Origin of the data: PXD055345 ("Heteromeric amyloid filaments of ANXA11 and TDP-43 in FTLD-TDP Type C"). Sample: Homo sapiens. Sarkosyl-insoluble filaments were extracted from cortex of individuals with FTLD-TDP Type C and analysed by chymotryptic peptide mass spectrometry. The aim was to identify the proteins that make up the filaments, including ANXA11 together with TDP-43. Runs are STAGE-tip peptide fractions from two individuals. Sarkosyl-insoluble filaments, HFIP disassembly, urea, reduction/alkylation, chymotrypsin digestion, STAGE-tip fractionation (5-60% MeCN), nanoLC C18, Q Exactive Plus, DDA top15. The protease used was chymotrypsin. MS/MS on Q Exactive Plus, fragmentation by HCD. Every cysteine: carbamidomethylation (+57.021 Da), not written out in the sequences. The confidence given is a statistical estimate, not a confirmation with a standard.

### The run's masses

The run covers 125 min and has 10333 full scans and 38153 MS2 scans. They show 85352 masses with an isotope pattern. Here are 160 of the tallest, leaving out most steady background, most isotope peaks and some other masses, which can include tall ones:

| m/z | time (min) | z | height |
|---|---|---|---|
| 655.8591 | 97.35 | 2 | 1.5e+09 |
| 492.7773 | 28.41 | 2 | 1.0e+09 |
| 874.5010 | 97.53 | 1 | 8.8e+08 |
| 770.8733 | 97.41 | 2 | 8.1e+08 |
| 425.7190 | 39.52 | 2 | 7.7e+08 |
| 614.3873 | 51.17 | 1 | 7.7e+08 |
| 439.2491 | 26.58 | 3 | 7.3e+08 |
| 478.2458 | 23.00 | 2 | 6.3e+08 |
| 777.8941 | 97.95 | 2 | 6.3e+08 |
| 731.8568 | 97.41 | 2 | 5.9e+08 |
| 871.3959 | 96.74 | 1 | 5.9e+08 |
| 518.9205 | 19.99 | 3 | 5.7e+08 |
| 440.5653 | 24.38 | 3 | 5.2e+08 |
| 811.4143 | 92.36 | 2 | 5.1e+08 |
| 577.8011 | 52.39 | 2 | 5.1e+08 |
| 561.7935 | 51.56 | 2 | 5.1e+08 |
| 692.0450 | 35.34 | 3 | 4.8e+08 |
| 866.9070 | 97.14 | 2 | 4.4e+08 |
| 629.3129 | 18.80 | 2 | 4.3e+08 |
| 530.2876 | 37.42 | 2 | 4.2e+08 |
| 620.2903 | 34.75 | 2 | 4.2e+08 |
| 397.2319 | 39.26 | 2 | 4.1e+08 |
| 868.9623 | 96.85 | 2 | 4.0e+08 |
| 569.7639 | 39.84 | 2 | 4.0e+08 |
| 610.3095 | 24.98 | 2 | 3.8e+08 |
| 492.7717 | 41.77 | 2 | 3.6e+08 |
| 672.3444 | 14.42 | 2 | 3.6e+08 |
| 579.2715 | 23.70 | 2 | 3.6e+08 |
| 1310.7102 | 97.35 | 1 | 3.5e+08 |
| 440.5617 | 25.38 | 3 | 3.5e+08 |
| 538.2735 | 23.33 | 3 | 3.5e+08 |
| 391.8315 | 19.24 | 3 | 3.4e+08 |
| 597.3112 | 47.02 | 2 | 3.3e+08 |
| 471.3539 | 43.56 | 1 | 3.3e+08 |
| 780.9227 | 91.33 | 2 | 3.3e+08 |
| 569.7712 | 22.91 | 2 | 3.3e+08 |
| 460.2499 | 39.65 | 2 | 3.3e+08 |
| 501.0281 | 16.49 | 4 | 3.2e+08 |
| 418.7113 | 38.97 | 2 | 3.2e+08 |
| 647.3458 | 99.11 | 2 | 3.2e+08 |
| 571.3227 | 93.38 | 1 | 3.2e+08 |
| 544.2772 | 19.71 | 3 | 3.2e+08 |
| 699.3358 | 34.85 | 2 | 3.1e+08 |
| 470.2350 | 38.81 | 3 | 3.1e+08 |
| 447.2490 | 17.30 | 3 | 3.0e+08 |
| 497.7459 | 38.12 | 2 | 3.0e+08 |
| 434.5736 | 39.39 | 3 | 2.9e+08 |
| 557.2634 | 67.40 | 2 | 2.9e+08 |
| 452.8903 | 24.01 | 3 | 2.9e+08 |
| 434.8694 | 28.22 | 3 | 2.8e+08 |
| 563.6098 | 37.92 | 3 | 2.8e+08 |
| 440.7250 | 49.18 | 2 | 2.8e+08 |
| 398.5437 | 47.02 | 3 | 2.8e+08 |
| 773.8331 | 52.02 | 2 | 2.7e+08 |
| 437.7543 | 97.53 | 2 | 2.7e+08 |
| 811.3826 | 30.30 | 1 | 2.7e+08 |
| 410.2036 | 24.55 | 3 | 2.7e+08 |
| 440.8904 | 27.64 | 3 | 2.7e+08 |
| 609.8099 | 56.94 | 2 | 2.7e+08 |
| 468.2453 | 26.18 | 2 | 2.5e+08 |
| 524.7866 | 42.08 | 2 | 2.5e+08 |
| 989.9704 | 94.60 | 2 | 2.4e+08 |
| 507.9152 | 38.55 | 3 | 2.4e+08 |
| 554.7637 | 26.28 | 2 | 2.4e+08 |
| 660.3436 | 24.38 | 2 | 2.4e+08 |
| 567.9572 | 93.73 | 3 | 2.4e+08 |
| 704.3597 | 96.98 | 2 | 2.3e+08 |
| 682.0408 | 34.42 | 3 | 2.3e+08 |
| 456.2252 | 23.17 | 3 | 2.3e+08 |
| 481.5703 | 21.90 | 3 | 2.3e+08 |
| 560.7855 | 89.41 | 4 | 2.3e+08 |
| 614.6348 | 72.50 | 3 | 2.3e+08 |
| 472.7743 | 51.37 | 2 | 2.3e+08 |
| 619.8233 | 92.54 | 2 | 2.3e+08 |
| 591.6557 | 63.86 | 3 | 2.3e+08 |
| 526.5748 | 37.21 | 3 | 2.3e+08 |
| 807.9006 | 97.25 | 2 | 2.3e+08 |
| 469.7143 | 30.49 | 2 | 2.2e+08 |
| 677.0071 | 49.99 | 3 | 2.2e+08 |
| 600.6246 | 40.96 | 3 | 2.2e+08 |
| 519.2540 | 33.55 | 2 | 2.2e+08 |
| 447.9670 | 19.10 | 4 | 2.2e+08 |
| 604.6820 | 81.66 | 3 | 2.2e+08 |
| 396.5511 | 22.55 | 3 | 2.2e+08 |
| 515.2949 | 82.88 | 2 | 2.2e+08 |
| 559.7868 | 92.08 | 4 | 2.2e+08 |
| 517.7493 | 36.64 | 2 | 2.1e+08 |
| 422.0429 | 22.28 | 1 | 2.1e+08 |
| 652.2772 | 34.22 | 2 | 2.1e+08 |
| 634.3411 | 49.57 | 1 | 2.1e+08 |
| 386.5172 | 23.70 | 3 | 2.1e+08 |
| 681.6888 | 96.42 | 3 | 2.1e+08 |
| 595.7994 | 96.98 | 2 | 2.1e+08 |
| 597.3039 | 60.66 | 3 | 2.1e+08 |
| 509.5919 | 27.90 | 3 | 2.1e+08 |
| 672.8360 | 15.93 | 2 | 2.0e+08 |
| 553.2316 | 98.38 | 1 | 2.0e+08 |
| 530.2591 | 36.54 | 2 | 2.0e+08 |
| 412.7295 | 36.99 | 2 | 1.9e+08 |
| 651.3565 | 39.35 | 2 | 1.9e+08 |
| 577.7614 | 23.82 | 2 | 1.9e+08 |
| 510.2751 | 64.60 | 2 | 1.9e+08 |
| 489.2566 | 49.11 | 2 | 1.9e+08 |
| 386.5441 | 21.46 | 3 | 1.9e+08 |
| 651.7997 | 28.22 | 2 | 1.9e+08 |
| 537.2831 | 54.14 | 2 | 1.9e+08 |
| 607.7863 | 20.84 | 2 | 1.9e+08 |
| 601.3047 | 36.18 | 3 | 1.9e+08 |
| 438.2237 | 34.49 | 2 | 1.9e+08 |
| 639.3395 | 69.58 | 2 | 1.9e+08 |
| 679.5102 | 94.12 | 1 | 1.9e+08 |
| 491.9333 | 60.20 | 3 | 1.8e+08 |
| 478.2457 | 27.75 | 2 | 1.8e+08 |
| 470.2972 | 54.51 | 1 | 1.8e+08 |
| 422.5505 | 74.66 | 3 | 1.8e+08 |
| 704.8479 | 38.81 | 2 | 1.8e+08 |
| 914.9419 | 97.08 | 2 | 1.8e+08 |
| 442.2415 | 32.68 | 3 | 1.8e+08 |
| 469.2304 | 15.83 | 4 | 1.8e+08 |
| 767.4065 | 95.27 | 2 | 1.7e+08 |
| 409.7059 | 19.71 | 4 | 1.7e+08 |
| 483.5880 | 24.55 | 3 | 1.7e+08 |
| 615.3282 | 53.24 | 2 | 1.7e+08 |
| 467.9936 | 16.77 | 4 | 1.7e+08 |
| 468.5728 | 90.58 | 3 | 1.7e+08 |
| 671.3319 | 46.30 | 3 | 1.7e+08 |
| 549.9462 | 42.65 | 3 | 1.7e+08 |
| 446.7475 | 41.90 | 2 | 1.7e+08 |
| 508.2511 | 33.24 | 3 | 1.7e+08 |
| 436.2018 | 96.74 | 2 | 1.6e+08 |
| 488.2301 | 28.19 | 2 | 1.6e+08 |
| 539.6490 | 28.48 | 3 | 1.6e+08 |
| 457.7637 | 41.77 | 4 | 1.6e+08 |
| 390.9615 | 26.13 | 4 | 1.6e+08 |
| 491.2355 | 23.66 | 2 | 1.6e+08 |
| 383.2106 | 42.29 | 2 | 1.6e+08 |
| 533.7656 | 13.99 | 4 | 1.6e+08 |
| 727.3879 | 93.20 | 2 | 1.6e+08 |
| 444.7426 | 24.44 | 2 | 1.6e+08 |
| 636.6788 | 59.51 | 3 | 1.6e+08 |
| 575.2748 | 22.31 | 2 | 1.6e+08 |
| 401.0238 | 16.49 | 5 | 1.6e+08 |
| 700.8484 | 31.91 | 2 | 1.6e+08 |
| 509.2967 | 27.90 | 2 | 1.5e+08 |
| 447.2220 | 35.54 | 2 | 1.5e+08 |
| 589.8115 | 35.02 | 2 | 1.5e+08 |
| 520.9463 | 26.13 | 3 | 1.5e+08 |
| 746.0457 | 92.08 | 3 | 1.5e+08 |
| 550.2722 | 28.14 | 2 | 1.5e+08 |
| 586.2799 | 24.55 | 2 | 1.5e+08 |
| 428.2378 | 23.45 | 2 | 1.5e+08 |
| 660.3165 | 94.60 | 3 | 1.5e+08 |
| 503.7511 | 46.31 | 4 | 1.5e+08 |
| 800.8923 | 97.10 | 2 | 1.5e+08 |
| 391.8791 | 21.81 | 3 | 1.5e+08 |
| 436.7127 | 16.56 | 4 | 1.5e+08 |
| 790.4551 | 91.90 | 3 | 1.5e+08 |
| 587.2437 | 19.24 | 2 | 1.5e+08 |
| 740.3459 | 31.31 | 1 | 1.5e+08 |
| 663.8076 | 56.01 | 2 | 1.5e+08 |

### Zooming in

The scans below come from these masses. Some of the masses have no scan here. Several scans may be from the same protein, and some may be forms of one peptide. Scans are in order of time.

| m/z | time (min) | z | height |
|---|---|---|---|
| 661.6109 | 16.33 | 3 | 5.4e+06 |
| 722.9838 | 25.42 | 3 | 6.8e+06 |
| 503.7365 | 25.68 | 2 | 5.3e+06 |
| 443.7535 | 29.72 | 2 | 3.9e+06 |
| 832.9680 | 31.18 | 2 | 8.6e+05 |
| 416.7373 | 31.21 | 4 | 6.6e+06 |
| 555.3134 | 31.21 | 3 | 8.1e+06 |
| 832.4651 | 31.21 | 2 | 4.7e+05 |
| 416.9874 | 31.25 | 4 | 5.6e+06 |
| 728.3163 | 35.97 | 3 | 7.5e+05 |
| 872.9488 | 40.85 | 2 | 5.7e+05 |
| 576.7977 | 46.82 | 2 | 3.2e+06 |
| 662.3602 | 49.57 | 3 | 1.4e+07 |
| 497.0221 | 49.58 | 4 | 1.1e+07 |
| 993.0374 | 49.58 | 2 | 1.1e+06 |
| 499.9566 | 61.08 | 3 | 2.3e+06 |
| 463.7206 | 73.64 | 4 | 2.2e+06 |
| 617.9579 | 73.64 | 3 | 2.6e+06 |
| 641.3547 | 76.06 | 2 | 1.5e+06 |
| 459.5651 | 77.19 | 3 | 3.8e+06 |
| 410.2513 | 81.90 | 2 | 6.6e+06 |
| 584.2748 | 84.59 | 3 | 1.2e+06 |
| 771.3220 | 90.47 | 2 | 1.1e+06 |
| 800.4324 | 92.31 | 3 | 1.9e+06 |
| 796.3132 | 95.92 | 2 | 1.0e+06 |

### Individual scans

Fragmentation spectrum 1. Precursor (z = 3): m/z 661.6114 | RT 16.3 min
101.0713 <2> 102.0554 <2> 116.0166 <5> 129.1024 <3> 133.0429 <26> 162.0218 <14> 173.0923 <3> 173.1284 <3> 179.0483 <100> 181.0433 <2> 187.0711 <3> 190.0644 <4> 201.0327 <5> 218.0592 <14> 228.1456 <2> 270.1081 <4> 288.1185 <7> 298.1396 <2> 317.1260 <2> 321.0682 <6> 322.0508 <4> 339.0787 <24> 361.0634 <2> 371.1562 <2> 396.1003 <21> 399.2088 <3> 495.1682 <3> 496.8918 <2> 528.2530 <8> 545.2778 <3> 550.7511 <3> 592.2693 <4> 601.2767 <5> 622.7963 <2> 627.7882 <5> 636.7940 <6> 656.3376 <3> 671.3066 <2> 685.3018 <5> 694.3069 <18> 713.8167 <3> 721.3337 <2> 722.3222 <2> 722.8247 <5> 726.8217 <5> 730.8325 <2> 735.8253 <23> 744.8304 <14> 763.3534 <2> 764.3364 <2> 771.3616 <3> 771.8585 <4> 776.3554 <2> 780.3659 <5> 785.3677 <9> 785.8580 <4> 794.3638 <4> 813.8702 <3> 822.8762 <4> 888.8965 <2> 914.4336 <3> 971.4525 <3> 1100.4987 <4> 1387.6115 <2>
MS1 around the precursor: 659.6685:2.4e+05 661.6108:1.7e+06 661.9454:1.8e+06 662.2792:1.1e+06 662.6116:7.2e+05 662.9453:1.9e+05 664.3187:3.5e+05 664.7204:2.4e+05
Fragment assignments:
imm(E)	102.06
imm(C(cam))	133.04
internal TA	173.09
y1	179.05
internal EG	187.07
internal GC-28	190.06
internal GC	218.06
b2	228.15
internal GET-18	270.11
internal GET	288.12
internal VGC	317.13
y2-18	321.07
y2	339.08
y3	396.10
b4	399.21
y4	495.17
b5	528.25
b10^2	550.75
b11-18^2	592.27
b11^2	601.28
b12-18^2	627.79
b12^2	636.79
b13-18^2	685.30
b13^2	694.31
b14-18^2	735.83
b14^2	744.83
b15-17^2	785.86
b15^2	794.36
b16-18^2	813.87
b16^2	822.88
b8	914.43
b9	971.45
b10	1100.50
b13	1387.61
Possible identities:
  RAGNEKEEGETADTVGCC, 0.99
From: DNA topoisomerase 1 (TOP1, P11387)

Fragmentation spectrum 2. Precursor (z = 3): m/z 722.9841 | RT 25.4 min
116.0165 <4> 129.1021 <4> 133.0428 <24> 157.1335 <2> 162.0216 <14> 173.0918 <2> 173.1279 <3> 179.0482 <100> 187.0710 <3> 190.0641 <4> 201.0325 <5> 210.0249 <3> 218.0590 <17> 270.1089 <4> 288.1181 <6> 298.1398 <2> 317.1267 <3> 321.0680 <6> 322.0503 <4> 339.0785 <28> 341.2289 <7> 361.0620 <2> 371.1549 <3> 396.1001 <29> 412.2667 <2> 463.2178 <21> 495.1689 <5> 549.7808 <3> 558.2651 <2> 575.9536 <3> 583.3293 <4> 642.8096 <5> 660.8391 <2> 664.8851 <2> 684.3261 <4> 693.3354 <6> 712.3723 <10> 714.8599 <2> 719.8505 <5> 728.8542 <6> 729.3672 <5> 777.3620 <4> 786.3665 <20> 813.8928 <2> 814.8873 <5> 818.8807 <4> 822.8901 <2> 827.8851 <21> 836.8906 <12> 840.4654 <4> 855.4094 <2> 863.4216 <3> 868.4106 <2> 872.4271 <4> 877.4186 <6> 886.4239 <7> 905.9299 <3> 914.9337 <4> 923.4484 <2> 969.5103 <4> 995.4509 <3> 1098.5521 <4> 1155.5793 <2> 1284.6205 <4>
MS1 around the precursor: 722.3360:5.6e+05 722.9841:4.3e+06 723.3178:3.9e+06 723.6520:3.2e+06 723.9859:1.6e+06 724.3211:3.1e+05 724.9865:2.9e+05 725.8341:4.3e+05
Relative to scan 1, the neutral mass is about 184.12 Da heavier. Shared peaks include that scan's y1, y2, y3 and y4. Moved by the same mass: scan 1's b2 to 412.27 (b4 here), b4 to 583.33 (b6 here), b5 to 712.37 (b7 here), b8 to 1098.55 (b10 here), b9 to 1155.58 (b11 here).
Fragment assignments:
imm(C(cam))	133.04
a2	157.13
internal TA	173.09
y1	179.05
internal EG	187.07
internal GC-28	190.06
internal GC	218.06
internal GET-18	270.11
internal GET	288.12
internal VGC	317.13
y2-18	321.07
y2	339.08
b3	341.23
y3	396.10
b4	412.27
y4	495.17
b10^2	549.78
b6	583.33
b12^2	642.81
b13-18^2	684.33
b13^2	693.34
b7	712.37
b14-18^2	719.85
b14^2	728.85
b15-18^2	777.36
b15^2	786.37
b16-18^2	827.89
b16^2	836.89
b8	840.47
b17-18^2	877.42
b17^2	886.42
b18-18^2	905.93
b18^2	914.93
b9	969.51
b10	1098.55
b11	1155.58
b12	1284.62
Possible identities:
  ALRAGNEKEEGETADTVGCC, 0.99
From: DNA topoisomerase 1 (TOP1, P11387)

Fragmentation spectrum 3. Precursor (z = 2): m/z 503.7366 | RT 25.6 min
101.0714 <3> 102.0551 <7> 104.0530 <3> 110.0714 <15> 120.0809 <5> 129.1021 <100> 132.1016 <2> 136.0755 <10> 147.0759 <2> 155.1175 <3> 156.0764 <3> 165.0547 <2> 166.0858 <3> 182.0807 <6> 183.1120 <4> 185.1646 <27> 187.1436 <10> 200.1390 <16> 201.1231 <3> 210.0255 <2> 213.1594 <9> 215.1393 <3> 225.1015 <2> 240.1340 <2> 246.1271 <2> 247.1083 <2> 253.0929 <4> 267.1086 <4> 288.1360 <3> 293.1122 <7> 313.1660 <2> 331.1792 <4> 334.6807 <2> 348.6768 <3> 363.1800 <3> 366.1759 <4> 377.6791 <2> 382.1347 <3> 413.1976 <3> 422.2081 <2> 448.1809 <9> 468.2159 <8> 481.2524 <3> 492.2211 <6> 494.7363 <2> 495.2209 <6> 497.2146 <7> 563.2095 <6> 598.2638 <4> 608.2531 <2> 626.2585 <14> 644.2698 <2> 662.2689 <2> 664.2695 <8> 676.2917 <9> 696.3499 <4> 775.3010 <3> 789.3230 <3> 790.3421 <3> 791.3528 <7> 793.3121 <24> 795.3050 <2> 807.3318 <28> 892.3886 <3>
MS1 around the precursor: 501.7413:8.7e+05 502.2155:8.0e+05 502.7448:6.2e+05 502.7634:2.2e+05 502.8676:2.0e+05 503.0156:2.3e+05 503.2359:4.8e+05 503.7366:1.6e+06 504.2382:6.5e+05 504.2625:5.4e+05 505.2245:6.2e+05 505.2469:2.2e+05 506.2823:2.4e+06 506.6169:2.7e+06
Fragment assignments:
imm(E)	102.06
imm(M)	104.05
imm(H)	110.07
imm(Y)	136.08
y1	182.08
b2-17	183.11
b2	200.14
y2-18	293.11
b3-18	313.17
b3	331.18
b6^2	348.68
internal LDH	366.18
internal DHE	382.13
b7^2	413.20
y3	448.18
y7^2	468.22
precursor-17^2	495.22
internal MLDH	497.21
y4	563.21
y5	676.29
b6	696.35
y6-18	789.32
y6	807.33
Possible identities:
  AKMLDHEY, 0.99
From: DNA topoisomerase 1 (TOP1, P11387)

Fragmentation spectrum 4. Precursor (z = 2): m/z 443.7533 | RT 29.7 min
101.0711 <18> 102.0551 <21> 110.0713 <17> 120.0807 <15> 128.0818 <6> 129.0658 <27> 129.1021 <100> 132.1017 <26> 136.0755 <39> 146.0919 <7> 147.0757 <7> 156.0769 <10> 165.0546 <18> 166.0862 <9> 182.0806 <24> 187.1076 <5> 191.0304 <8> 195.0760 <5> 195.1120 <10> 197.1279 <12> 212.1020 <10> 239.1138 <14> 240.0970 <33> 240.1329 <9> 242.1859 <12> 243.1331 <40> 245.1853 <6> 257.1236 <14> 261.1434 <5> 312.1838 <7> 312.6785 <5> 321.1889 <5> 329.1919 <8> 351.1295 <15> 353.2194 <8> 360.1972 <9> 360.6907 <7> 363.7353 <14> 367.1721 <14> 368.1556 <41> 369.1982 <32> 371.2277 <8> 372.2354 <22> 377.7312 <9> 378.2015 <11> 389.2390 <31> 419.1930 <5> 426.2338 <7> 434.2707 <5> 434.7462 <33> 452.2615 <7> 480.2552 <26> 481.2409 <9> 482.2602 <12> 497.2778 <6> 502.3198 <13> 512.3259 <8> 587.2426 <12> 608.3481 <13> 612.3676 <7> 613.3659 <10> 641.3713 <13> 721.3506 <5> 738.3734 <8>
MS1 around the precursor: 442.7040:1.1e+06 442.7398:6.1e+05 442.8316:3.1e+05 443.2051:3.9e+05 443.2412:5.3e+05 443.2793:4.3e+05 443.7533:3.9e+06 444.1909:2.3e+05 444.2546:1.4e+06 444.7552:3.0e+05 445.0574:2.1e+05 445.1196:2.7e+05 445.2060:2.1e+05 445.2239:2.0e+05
Fragment assignments:
a1	101.07
imm(E)	102.06
y1	132.10
b2-18	239.11
b2-17	240.10
internal LK	242.19
y2-18	243.13
b2	257.12
y2	261.14
b3-18	367.17
b3-17	368.16
b6-18^2	369.20
y3-18	371.23
b6^2	378.20
y3	389.24
precursor-18^2	434.75
b4-18	480.26
b4-17	481.24
y4	502.32
b5-18	608.35
y5-18	612.37
b6-17	738.37
Possible identities:
  QQQLKEL, 0.99
From: DNA topoisomerase 1 (TOP1, P11387)

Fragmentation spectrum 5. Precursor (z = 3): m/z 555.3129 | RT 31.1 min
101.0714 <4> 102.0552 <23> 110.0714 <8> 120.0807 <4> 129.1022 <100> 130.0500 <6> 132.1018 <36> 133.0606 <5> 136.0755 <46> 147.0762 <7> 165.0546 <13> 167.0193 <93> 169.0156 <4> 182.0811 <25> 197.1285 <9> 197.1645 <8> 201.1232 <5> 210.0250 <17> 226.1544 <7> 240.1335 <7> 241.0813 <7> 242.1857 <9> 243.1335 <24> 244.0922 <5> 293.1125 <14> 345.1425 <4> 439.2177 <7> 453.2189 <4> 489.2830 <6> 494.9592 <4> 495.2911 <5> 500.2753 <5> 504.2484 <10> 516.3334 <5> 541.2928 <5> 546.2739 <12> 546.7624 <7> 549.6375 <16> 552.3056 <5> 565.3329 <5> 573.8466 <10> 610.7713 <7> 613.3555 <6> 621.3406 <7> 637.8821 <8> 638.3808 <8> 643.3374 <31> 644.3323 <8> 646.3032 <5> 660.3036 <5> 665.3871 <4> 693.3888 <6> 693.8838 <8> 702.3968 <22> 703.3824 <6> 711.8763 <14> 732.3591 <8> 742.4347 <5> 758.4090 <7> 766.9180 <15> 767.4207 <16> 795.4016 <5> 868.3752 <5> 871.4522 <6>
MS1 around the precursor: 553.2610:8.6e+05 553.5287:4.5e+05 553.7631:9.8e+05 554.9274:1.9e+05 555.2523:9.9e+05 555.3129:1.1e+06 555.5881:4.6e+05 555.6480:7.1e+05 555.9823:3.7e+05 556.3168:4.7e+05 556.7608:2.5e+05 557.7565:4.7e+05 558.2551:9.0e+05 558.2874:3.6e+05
Fragment assignments:
imm(E)	102.06
imm(Y)	136.08
y1	182.08
b2	242.19
y2-18	293.11
y3	439.22
b8^2	500.28
precursor-17^3	549.64
y4	552.31
b10^2	613.36
y5	665.39
y11^2	711.88
b7	871.45
Possible identities:
  KIKEENEKLLKEY, 0.99
From: DNA topoisomerase 1 (TOP1, P11387)

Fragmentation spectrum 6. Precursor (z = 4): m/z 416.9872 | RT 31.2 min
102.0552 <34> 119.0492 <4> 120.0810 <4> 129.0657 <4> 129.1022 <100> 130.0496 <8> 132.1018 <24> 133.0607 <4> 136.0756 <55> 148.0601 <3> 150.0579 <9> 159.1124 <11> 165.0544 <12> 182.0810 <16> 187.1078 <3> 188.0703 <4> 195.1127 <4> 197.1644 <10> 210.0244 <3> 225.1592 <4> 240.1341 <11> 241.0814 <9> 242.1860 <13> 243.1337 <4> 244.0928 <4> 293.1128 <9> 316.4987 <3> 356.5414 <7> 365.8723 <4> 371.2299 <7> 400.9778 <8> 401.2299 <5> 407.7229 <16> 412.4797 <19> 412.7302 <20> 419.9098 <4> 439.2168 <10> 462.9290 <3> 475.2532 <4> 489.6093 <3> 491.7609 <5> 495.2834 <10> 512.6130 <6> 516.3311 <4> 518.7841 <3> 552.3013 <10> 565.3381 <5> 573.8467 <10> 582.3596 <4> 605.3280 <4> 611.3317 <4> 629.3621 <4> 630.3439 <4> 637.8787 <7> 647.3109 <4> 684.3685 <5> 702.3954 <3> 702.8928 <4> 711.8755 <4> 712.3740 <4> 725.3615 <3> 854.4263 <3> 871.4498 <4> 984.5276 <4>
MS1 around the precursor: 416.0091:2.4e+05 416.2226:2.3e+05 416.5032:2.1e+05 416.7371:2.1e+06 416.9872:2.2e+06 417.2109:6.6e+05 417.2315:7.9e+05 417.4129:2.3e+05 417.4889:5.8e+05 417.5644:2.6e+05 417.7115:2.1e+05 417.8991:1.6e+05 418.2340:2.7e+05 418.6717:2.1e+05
Fragment assignments:
imm(E)	102.06
imm(Y)	136.08
y1	182.08
b2-17	225.16
b2	242.19
y2-18	293.11
internal IKE	371.23
precursor-17^4	412.48
precursor-17^4+i	412.73
y3	439.22
b8-17^2	491.76
y12^3	512.61
y8^2	518.78
y4	552.30
b5-17	611.33
y11^2	711.88
y11^2+i	712.37
b7-17	854.43
b7	871.45
Possible identities:
  KIKEENEKLLKEY via the M+1 peak, 0.99
From: DNA topoisomerase 1 (TOP1, P11387)

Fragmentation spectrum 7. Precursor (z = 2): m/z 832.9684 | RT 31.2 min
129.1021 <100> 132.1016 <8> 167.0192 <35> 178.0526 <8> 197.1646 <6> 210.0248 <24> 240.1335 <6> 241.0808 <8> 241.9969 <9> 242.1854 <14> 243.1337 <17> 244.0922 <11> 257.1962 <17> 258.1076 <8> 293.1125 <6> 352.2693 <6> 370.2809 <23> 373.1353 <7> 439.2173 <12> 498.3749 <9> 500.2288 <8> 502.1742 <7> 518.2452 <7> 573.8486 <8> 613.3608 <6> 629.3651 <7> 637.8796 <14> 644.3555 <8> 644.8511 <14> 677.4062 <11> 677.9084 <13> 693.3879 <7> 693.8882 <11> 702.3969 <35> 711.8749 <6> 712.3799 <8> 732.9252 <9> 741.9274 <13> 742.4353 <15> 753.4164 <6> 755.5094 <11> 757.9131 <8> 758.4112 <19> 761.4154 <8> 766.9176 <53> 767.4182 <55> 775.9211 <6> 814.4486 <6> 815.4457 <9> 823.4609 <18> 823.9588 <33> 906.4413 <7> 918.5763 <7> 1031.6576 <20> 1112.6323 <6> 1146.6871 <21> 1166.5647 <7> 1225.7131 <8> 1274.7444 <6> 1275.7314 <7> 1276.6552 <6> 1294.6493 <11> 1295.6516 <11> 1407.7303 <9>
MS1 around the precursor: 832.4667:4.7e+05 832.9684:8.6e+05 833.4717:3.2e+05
Fragment assignments:
y1	132.10
internal KI	242.19
y2-18	243.13
internal DQ	244.09
b2	257.20
internal QE	258.11
b3-18	352.27
b3	370.28
internal DQE	373.14
b4	498.37
y4-18	500.23
internal DQEE	502.17
y4	518.25
b9^2	573.85
b10-17^2	629.37
b10^2	637.88
b11-18^2	693.39
b11-17^2	693.89
b11^2	702.40
b6	755.51
b12-18^2	757.91
b12-17^2	758.41
b12^2	766.92
b12^2+i	767.42
precursor-18^2	823.46
precursor-17^2	823.96
b7	918.58
b8	1031.66
b9	1146.69
y9	1166.56
b10	1274.74
y10	1294.65
y10+i	1295.65
y11	1407.73
Possible identities:
  KKIKEKYIDQEEL via the M+1 peak, 0.90

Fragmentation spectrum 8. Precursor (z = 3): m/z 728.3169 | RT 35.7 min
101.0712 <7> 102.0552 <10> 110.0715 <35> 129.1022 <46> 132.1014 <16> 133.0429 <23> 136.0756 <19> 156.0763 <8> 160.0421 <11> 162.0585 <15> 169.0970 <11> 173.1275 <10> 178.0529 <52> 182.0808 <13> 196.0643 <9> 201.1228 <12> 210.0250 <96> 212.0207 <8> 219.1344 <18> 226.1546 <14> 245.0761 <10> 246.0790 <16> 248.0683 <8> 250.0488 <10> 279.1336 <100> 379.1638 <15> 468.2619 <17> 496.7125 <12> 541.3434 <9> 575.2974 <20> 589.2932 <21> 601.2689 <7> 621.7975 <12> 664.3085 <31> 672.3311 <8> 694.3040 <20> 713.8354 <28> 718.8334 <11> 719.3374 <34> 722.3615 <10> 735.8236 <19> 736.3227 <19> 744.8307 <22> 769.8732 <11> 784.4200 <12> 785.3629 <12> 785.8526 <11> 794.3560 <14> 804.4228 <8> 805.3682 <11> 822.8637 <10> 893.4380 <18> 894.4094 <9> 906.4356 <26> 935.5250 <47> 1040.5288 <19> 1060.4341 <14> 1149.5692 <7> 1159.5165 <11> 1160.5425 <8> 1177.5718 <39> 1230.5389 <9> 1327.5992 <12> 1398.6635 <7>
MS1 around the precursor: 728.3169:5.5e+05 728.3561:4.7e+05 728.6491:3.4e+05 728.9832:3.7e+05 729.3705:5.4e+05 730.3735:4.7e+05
Relative to scan 1, this peptide measures about 200.12 Da heavier. The peaks in common include that scan's b11^2, b13^2, b14^2, b15^2 and b16^2. Moved by the same mass: scan 1's y1 to 379.16 (y3 here).
Fragment assignments:
imm(E)	102.06
y1	132.10
imm(C(cam))	133.04
y2-18	201.12
y2	219.13
y3	379.16
b11^2	601.27
b13^2	694.30
b14-18^2	735.82
b14-17^2	736.32
b14^2	744.83
b15-18^2	785.36
b15-17^2	785.85
b15^2	794.36
b16^2	822.86
Possible identities:
  RAGNEKEEGETADTVGCCSL, 0.90
From: DNA topoisomerase 1 (TOP1, P11387)

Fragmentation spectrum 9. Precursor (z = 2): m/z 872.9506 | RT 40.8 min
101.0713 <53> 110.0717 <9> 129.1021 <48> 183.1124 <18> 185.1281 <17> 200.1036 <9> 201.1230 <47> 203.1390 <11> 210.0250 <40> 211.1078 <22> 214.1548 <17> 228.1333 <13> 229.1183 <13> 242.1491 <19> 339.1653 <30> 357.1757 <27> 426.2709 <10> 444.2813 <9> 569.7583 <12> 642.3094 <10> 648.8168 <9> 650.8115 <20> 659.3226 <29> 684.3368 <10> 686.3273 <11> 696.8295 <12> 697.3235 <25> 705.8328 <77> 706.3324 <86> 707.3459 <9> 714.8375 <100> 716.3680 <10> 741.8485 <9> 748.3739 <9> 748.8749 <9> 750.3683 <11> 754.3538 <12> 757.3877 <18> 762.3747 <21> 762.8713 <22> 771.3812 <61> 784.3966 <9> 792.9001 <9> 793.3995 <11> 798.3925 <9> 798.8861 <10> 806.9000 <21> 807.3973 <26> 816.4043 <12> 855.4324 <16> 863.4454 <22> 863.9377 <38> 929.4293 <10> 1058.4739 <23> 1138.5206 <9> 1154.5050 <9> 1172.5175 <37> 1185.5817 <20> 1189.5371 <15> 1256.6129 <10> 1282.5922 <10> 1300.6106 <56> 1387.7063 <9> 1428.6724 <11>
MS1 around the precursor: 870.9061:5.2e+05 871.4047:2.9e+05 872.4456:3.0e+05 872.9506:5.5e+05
Fragment assignments:
imm(Q)	101.07
y2-18	185.13
internal QA	200.10
a2	201.12
y2	203.14
b2-18	211.11
internal QI-28	214.15
internal VQ	228.13
b2	229.12
internal QI	242.15
b3-18	339.17
b3	357.18
y4-18	426.27
y4	444.28
b11^2	650.81
b12-18^2	705.83
b12-17^2	706.33
b12^2	714.84
b13-18^2	762.37
b13-17^2	762.87
b13^2	771.38
b14-17^2	798.39
b14^2	806.90
b14^2+i	807.40
precursor-18^2	863.45
precursor-17^2	863.94
b8	929.43
b9	1058.47
b10-18	1154.51
b10	1172.52
b11-18	1282.59
b11	1300.61
y12	1387.71
b12	1428.67
Possible identities:
  EVQATDREENKQIAL via the M+1 peak, 0.98
From: DNA topoisomerase 1 (TOP1, P11387)

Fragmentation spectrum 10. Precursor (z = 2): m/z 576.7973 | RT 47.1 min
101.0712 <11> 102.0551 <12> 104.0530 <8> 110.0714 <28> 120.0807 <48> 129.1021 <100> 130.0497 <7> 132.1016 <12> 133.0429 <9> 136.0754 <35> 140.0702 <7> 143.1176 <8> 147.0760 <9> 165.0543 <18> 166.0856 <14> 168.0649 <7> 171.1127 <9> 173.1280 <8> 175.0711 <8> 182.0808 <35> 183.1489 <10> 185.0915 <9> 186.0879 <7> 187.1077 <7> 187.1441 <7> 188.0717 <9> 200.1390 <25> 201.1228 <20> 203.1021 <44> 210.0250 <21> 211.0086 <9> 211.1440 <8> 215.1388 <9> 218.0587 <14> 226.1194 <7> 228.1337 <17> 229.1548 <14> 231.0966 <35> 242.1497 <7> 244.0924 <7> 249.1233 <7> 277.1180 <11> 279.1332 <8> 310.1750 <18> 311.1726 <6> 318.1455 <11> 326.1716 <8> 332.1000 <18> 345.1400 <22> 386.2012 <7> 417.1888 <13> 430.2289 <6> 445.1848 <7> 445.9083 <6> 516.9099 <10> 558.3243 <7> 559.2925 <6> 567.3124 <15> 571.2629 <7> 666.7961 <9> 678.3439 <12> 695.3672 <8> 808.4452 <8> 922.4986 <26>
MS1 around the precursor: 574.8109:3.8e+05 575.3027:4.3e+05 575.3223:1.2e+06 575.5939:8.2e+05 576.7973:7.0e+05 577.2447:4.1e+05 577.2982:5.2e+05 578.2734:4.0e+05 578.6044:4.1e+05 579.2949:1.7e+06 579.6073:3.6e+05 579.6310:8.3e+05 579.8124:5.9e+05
Fragment assignments:
imm(Q)	101.07
imm(E)	102.06
imm(Y)	136.08
y1	182.08
a2	203.10
b2	231.10
y2	310.18
b3	345.14
internal IQGS	386.20
y5	567.31
y6-17	678.34
y6	695.37
y8	922.50
Possible identities:
  TENIQGSIKY, 0.99
From: DNA topoisomerase 1 (TOP1, P11387)

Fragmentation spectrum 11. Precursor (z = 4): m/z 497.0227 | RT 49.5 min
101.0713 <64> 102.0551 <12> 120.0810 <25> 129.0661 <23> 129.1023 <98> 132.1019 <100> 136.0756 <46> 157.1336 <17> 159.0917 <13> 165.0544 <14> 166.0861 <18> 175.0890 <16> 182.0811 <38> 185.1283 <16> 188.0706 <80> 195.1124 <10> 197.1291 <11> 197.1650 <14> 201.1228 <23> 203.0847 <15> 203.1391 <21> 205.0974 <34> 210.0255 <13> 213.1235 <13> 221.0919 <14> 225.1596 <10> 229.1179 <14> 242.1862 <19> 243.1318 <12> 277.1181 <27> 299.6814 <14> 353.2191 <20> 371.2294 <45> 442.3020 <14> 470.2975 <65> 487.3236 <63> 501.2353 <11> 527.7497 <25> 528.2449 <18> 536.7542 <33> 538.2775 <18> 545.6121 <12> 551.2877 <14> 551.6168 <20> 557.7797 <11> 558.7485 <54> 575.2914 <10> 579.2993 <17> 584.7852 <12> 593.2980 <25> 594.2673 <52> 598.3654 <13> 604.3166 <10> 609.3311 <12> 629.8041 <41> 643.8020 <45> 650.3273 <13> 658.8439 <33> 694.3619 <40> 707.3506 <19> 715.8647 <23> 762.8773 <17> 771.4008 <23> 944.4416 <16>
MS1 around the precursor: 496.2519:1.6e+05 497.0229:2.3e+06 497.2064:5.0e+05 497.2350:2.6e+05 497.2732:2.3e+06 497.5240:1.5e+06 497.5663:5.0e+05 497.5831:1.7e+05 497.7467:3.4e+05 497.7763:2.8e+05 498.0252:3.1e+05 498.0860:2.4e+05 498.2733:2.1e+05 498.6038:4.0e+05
Fragment assignments:
imm(Q)	101.07
imm(E)	102.06
y1	132.10
y2-18	185.13
y2	203.14
b2-17	225.16
b2	242.19
b5^2	299.68
b3-18	353.22
b3	371.23
a4	442.30
b4	470.30
b11^2	650.33
y11^2	658.84
y12^2	694.36
b12^2	707.35
b13^2	771.40
Possible identities:
  KLEVQATDREENKQIAL, 0.99
From: DNA topoisomerase 1 (TOP1, P11387)

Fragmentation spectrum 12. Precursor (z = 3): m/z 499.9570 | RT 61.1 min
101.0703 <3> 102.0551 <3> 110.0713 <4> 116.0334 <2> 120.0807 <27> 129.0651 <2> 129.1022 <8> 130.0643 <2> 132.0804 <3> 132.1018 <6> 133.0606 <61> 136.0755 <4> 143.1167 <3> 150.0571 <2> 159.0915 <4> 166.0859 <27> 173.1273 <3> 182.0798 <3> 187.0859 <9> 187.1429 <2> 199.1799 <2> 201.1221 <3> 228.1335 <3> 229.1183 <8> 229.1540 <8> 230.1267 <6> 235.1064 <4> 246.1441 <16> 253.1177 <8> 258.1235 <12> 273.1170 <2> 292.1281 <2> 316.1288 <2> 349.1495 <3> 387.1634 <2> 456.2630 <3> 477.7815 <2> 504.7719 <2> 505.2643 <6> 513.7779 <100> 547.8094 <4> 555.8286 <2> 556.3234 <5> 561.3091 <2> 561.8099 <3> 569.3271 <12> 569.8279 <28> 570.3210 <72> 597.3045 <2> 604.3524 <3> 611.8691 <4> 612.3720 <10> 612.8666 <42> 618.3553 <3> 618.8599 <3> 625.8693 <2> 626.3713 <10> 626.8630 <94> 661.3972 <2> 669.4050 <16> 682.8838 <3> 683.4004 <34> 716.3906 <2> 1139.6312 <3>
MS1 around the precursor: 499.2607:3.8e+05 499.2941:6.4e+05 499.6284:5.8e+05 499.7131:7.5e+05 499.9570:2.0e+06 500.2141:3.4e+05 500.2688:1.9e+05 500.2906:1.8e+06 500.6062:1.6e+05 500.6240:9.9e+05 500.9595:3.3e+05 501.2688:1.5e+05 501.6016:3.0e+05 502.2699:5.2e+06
Fragment assignments:
imm(E)	102.06
y1-17	116.03
y1	133.06
y2-18	228.13
y2-17	229.12
y2	246.14
b7^2	456.26
b8-18^2	504.77
b8-17^2	505.26
b8^2	513.78
b9-18^2	561.31
b9-17^2	561.81
y5-18	569.33
b9^2	570.32
b10-17^2	618.36
b10-17^2+i	618.86
b10^2	626.86
b11^2	683.40
y6	716.39
b9	1139.63
Possible identities:
  KRRIMPEDIIIN, 0.99
From: DNA topoisomerase 1 (TOP1, P11387)

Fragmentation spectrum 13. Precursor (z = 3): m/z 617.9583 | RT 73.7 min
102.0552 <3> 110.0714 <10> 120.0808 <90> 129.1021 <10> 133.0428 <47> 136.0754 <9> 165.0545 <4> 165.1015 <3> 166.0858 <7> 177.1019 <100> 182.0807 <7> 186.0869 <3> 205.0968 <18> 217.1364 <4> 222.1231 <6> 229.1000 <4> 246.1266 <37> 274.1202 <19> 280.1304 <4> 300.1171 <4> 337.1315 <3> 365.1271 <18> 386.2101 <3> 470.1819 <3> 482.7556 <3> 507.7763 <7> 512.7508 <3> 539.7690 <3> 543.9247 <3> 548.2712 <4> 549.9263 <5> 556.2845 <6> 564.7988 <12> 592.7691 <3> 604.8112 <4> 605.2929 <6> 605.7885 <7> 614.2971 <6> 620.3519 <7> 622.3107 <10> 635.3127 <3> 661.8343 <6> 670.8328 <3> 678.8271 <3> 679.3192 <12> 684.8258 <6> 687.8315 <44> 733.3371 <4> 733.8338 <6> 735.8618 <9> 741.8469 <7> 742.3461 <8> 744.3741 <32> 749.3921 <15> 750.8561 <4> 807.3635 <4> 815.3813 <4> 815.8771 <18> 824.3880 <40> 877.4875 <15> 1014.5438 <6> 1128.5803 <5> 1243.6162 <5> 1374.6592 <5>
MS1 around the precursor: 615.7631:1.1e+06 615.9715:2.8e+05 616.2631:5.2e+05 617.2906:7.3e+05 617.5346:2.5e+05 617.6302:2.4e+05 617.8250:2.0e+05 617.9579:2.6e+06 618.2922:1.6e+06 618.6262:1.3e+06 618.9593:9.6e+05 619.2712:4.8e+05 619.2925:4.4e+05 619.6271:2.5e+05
Fragment assignments:
imm(E)	102.06
imm(H)	110.07
imm(F)	120.08
imm(C(cam))	133.04
y1	166.09
a2	177.10
internal AN	186.09
b2	205.10
internal CI-28	246.13
internal CI	274.12
y2	280.13
a3	337.13
b3	365.13
y8^2	507.78
y13^3	549.93
y9-17^2	556.28
y9^2	564.80
y5	620.35
y10^2	622.31
y11-18^2	678.83
y11-17^2	679.32
y11^2	687.83
y12-17^2	735.86
b12-18^2	742.35
y12^2	744.37
y6	749.39
y13-18^2	815.38
y13-17^2	815.88
y13^2	824.39
y7	877.49
y8	1014.54
y9	1128.58
y10	1243.62
y11	1374.66
Possible identities:
  GFCIMDNHKERIANF, 0.99
From: DNA topoisomerase 1 (TOP1, P11387)

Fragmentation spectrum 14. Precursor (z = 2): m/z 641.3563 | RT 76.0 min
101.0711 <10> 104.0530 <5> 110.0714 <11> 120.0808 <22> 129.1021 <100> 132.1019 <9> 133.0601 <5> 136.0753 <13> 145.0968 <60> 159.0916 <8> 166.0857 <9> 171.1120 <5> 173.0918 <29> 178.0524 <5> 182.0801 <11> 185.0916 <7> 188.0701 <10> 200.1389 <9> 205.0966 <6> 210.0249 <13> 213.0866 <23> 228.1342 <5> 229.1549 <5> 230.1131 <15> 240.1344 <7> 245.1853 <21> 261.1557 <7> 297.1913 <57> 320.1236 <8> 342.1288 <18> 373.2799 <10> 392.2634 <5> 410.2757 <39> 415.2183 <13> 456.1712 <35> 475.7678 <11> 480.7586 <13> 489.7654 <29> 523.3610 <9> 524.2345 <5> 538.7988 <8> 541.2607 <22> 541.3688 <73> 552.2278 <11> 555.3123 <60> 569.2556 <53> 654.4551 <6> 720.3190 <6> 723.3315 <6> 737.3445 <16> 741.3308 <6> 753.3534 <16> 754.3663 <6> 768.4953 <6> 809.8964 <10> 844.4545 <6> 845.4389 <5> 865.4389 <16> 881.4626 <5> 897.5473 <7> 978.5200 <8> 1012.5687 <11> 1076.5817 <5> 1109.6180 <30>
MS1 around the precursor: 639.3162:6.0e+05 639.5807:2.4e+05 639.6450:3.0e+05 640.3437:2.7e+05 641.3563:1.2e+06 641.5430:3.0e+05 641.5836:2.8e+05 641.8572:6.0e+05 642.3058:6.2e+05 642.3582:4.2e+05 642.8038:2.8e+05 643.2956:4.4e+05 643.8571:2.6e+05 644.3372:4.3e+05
Fragment assignments:
y1	132.10
a2	145.10
b2	173.09
y2	245.19
internal PAK	297.19
internal PDE	342.13
y3	373.28
internal IPAK	410.28
internal PDEN	456.17
y5	541.37
y10^2	555.31
internal PDENI	569.26
y6	654.46
b7-18	723.33
y7	768.50
y9	1012.57
y10	1109.62
Possible identities:
  TAPDENIPAKIL, 0.99
From: DNA topoisomerase 1 (TOP1, P11387)

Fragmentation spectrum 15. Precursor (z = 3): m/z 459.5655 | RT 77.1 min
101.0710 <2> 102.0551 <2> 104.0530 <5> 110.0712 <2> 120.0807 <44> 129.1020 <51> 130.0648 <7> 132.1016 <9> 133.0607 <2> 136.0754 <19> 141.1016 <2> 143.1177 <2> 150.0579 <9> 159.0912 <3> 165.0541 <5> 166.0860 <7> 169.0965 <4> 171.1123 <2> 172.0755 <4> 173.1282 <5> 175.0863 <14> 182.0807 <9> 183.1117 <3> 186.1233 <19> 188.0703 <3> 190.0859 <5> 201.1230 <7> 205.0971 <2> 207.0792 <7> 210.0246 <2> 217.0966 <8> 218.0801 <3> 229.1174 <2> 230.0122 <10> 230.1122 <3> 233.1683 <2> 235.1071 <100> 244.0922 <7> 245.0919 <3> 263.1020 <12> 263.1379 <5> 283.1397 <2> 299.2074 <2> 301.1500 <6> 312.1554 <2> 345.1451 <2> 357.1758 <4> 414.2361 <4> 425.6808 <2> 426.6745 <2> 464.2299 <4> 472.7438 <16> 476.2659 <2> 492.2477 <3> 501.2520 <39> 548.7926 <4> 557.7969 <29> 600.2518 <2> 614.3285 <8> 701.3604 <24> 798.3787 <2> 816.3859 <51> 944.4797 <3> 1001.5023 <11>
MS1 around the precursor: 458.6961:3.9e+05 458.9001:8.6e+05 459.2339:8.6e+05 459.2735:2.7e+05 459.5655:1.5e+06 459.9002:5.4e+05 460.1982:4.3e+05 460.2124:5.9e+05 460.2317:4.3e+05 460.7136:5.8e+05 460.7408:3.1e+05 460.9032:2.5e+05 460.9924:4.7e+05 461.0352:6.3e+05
Fragment assignments:
imm(F)	120.08
imm(Y)	136.08
internal LG-28	143.12
internal LG	171.11
internal SI-28	173.13
y1	182.08
internal SI-18	183.11
internal GK	186.12
internal SI	201.12
a2	235.11
b2-18	245.09
b2	263.10
internal LGK	299.21
internal GKD	301.15
y2	345.15
internal LGKD	414.24
y7-17^2	464.23
y7^2	472.74
y8-18^2	492.25
y9-18^2	548.79
y9^2	557.80
y4	614.33
y5	701.36
y6-18	798.38
y6	816.39
y7	944.48
y8	1001.50
Possible identities:
  DFLGKDSIRYY, 0.99
From: DNA topoisomerase 1 (TOP1, P11387)

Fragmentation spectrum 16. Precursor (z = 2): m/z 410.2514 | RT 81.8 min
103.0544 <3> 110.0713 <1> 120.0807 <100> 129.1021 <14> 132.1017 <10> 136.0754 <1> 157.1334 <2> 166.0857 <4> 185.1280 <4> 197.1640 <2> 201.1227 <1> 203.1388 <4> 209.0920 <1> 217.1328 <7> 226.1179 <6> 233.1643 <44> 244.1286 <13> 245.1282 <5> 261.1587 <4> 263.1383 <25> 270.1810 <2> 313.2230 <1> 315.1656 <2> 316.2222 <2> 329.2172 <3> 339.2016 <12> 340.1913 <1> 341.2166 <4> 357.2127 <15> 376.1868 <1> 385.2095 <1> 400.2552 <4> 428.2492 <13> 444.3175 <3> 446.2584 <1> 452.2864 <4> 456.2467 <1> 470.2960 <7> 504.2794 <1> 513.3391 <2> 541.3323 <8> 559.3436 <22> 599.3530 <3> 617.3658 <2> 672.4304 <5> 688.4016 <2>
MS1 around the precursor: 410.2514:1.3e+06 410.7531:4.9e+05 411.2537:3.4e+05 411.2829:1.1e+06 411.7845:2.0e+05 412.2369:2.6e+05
Fragment assignments:
imm(F)	120.08
y1	132.10
y2-18	185.13
y2	203.14
a2	233.16
b4-17^2	244.13
b2	261.16
internal KLA	313.22
y3	316.22
internal IDK	357.21
b3	376.19
internal DKLA	428.25
y4	444.32
internal IDKL	470.30
b4	504.28
y5-18	541.33
y5	559.34
b5-18	599.35
b5	617.37
y6	672.43
b6	688.40
Possible identities:
  FIDKLAL, 0.99
From: DNA topoisomerase 1 (TOP1, P11387) (or a close relative)

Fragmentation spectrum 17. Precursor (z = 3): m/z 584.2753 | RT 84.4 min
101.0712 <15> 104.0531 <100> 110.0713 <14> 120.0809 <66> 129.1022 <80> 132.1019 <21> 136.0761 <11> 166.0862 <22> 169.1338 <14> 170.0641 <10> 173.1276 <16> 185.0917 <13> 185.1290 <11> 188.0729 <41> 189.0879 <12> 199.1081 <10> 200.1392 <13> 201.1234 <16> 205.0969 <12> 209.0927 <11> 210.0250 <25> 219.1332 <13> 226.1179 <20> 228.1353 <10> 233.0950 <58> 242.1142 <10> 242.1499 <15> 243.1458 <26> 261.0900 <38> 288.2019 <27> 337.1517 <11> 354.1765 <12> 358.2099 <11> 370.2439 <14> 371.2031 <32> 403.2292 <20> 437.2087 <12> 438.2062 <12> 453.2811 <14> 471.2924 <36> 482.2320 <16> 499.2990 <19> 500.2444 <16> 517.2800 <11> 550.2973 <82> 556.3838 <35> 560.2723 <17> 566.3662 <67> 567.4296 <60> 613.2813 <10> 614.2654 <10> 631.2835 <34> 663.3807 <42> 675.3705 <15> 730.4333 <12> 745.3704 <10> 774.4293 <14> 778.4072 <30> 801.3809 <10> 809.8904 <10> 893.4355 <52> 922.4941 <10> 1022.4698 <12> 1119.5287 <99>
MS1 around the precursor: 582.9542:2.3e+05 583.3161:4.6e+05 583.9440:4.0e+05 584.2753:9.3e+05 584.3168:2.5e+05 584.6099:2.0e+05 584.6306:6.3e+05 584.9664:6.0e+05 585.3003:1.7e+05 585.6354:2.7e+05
Fragment assignments:
imm(Q)	101.07
imm(M)	104.05
imm(F)	120.08
y1	132.10
internal QP	226.12
a2	233.10
internal NK	243.15
b2	261.09
y2	288.20
internal NKQ	371.20
y3	403.23
internal ENKQ	500.24
y4	550.30
y9^2	560.27
b5-18	613.28
b5-17	614.27
b5	631.28
y5	663.38
y12^2	745.37
y6	778.41
y13-17^2	801.38
y13^2	809.89
y7	893.44
y8	1022.47
y9	1119.53
Possible identities:
  MENKQPEDDLFDRL via the M+1 peak, 0.99
From: DNA topoisomerase 1 (TOP1, P11387)

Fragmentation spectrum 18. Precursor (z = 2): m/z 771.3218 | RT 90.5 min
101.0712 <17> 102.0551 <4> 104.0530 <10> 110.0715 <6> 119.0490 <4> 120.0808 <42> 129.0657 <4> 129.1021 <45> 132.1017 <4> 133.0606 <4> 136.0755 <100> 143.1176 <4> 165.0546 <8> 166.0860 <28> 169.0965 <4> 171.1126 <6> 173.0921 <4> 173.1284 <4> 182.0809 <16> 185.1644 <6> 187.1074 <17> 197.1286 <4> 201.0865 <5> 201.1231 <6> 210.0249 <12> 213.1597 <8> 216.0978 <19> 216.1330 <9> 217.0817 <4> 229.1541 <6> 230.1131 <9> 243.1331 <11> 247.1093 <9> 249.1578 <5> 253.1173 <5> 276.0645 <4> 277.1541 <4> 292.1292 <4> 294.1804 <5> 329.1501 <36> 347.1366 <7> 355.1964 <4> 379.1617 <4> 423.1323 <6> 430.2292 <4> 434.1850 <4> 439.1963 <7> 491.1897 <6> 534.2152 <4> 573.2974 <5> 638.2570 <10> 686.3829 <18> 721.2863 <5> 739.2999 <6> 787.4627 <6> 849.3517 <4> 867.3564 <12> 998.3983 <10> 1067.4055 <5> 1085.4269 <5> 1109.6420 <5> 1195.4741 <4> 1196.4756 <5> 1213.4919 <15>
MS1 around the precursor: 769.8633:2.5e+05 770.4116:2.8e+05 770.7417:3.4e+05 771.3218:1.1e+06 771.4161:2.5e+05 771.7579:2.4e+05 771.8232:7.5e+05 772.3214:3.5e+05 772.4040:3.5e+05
Fragment assignments:
imm(Q)	101.07
imm(M)	104.05
imm(F)	120.08
imm(Y)	136.08
y1	166.09
internal SQ	216.10
b2	216.13
internal TQ	230.11
internal CD	276.06
internal QY	292.13
y2	329.15
internal QMS	347.14
internal SQY	379.16
internal CDF	423.13
b7^2	434.19
y3-18	439.20
b4	491.19
b9-18^2	534.22
b5	638.26
b6-18	721.29
b6	739.30
b7-18	849.35
b7	867.36
b8	998.40
b9-18	1067.41
b9	1085.43
b10-18	1195.47
b10-17	1196.48
b10	1213.49
Possible identities:
  SKCDFTQMSQYF, 0.99
From: DNA topoisomerase 1 (TOP1, P11387)

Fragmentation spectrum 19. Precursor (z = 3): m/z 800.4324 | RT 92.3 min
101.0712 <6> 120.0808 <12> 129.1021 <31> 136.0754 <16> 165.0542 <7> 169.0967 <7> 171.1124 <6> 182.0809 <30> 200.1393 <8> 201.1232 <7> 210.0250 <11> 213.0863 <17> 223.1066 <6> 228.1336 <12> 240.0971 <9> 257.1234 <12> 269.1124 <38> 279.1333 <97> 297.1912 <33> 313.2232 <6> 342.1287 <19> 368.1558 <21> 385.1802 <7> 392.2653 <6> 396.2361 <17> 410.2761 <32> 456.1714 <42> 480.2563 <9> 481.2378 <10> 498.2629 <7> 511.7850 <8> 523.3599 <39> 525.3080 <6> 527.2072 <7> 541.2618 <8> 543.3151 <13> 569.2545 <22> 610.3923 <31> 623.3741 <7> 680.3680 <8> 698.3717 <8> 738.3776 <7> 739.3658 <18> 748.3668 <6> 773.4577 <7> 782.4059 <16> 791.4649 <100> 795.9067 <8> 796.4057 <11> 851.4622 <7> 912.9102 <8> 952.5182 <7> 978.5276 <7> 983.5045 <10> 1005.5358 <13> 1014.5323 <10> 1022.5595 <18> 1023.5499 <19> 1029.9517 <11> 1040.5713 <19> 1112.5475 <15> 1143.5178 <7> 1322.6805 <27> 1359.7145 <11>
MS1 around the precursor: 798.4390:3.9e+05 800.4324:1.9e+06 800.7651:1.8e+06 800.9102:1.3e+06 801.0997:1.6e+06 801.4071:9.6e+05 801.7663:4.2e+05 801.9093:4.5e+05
Fragment assignments:
a1	101.07
imm(Y)	136.08
internal AP	169.10
y1	182.08
internal AK	200.14
internal LS	201.12
internal PD	213.09
internal NI	228.13
b2-17	240.10
b2	257.12
y2	269.11
internal PAK	297.19
internal AKI	313.22
internal PDE	342.13
b3-17	368.16
b3	385.18
y7^2	396.24
internal IPAK	410.28
internal PDEN	456.17
b4-18	480.26
b4-17	481.24
b4	498.26
b9-18^2	511.79
internal PAKIL	523.36
internal PDENI	569.25
internal PAKILS	610.39
y5	623.37
b6-17	738.38
b13-18^2	739.37
b13^2	748.37
y7-18	773.46
y7	791.46
b14-18^2	795.91
b14-17^2	796.41
b7-17	851.46
b9-18	1022.56
b9-17	1023.55
b9	1040.57
y12	1359.71
Possible identities:
  QQQLKELTAPDENIPAKILSY, 0.90
From: DNA topoisomerase 1 (TOP1, P11387)

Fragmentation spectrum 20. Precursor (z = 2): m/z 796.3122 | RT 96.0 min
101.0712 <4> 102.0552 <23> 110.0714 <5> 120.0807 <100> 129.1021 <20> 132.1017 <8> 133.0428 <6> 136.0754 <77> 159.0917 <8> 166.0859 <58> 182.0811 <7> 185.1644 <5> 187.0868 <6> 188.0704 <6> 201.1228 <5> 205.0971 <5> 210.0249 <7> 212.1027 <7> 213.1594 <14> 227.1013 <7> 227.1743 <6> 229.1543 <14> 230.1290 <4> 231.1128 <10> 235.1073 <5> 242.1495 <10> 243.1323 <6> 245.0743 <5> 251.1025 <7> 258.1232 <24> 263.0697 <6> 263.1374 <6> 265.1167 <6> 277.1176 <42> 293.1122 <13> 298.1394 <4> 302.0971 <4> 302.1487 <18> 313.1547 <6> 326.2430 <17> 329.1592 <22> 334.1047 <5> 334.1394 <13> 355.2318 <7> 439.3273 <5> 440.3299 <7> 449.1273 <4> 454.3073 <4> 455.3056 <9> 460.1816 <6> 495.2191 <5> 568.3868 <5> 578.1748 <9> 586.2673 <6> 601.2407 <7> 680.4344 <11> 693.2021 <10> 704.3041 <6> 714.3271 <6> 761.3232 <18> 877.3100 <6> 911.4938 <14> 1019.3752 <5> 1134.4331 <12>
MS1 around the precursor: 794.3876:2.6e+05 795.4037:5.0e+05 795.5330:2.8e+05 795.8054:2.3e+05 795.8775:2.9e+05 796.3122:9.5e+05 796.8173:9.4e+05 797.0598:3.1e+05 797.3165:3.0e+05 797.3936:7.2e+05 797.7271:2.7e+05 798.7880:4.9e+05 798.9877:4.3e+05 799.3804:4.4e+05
Fragment assignments:
imm(E)	102.06
imm(F)	120.08
imm(Y)	136.08
imm(W)	159.09
y1	166.09
a2	230.13
internal DE	245.07
b2	258.12
internal DM[+15.9949]	263.07
internal YE-28	265.12
y2-18	277.12
internal YE	293.11
b3	329.16
internal DM[+15.9949]A	334.10
b6	704.30
b10	1134.43
Possible identities:
  AWAIDM[+15.9949]ADEDYEF, 0.90
From: DNA topoisomerase 1 (TOP1, P11387)

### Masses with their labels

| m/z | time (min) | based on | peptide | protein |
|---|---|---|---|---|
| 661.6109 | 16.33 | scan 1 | RAGNEKEEGETADTVGCC | TOP1 |
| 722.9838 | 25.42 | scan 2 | ALRAGNEKEEGETADTVGCC | TOP1 |
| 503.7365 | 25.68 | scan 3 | AKMLDHEY | TOP1 |
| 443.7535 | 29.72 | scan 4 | QQQLKEL | TOP1 |
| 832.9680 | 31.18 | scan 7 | KKIKEKYIDQEEL via the M+1 peak | - |
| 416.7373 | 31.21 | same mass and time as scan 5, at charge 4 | KIKEENEKLLKEY | TOP1 |
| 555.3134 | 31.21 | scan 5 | KIKEENEKLLKEY | TOP1 |
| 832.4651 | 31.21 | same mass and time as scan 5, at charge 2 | KIKEENEKLLKEY | TOP1 |
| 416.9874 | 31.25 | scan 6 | KIKEENEKLLKEY via the M+1 peak | TOP1 |
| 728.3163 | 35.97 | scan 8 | RAGNEKEEGETADTVGCCSL | TOP1 |
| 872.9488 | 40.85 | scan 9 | EVQATDREENKQIAL via the M+1 peak | TOP1 |
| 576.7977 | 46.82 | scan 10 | TENIQGSIKY | TOP1 |
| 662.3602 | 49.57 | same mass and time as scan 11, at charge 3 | KLEVQATDREENKQIAL | TOP1 |
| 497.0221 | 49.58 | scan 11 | KLEVQATDREENKQIAL | TOP1 |
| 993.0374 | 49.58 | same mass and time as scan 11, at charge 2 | KLEVQATDREENKQIAL | TOP1 |
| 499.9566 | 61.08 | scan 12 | KRRIMPEDIIIN | TOP1 |
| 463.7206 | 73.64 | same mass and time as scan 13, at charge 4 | GFCIMDNHKERIANF | TOP1 |
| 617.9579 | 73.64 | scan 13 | GFCIMDNHKERIANF | TOP1 |
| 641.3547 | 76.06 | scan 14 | TAPDENIPAKIL | TOP1 |
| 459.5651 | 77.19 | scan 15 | DFLGKDSIRYY | TOP1 |
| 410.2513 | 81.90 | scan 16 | FIDKLAL | TOP1 (or a close relative) |
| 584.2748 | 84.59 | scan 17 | MENKQPEDDLFDRL via the M+1 peak | TOP1 |
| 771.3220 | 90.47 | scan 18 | SKCDFTQMSQYF | TOP1 |
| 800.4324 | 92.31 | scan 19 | QQQLKELTAPDENIPAKILSY | TOP1 |
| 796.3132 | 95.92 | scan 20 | AWAIDM[+15.9949]ADEDYEF | TOP1 |

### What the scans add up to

- Scans 1, 2, 3, 4, 5, 6, 8, 9, 10, 11, 12, 13, 14, 15, 16, 17, 18, 19 and 20: 18 peptides of DNA topoisomerase 1 (TOP1, P11387). These scans cover residues 261-268, 298-309, 326-353, 374-385, 417-426, 481-507, 528-538, 555-568, 599-619, 700-716 and 753-765 of its 765 residues. 1 of the peptides could also come from a close relative.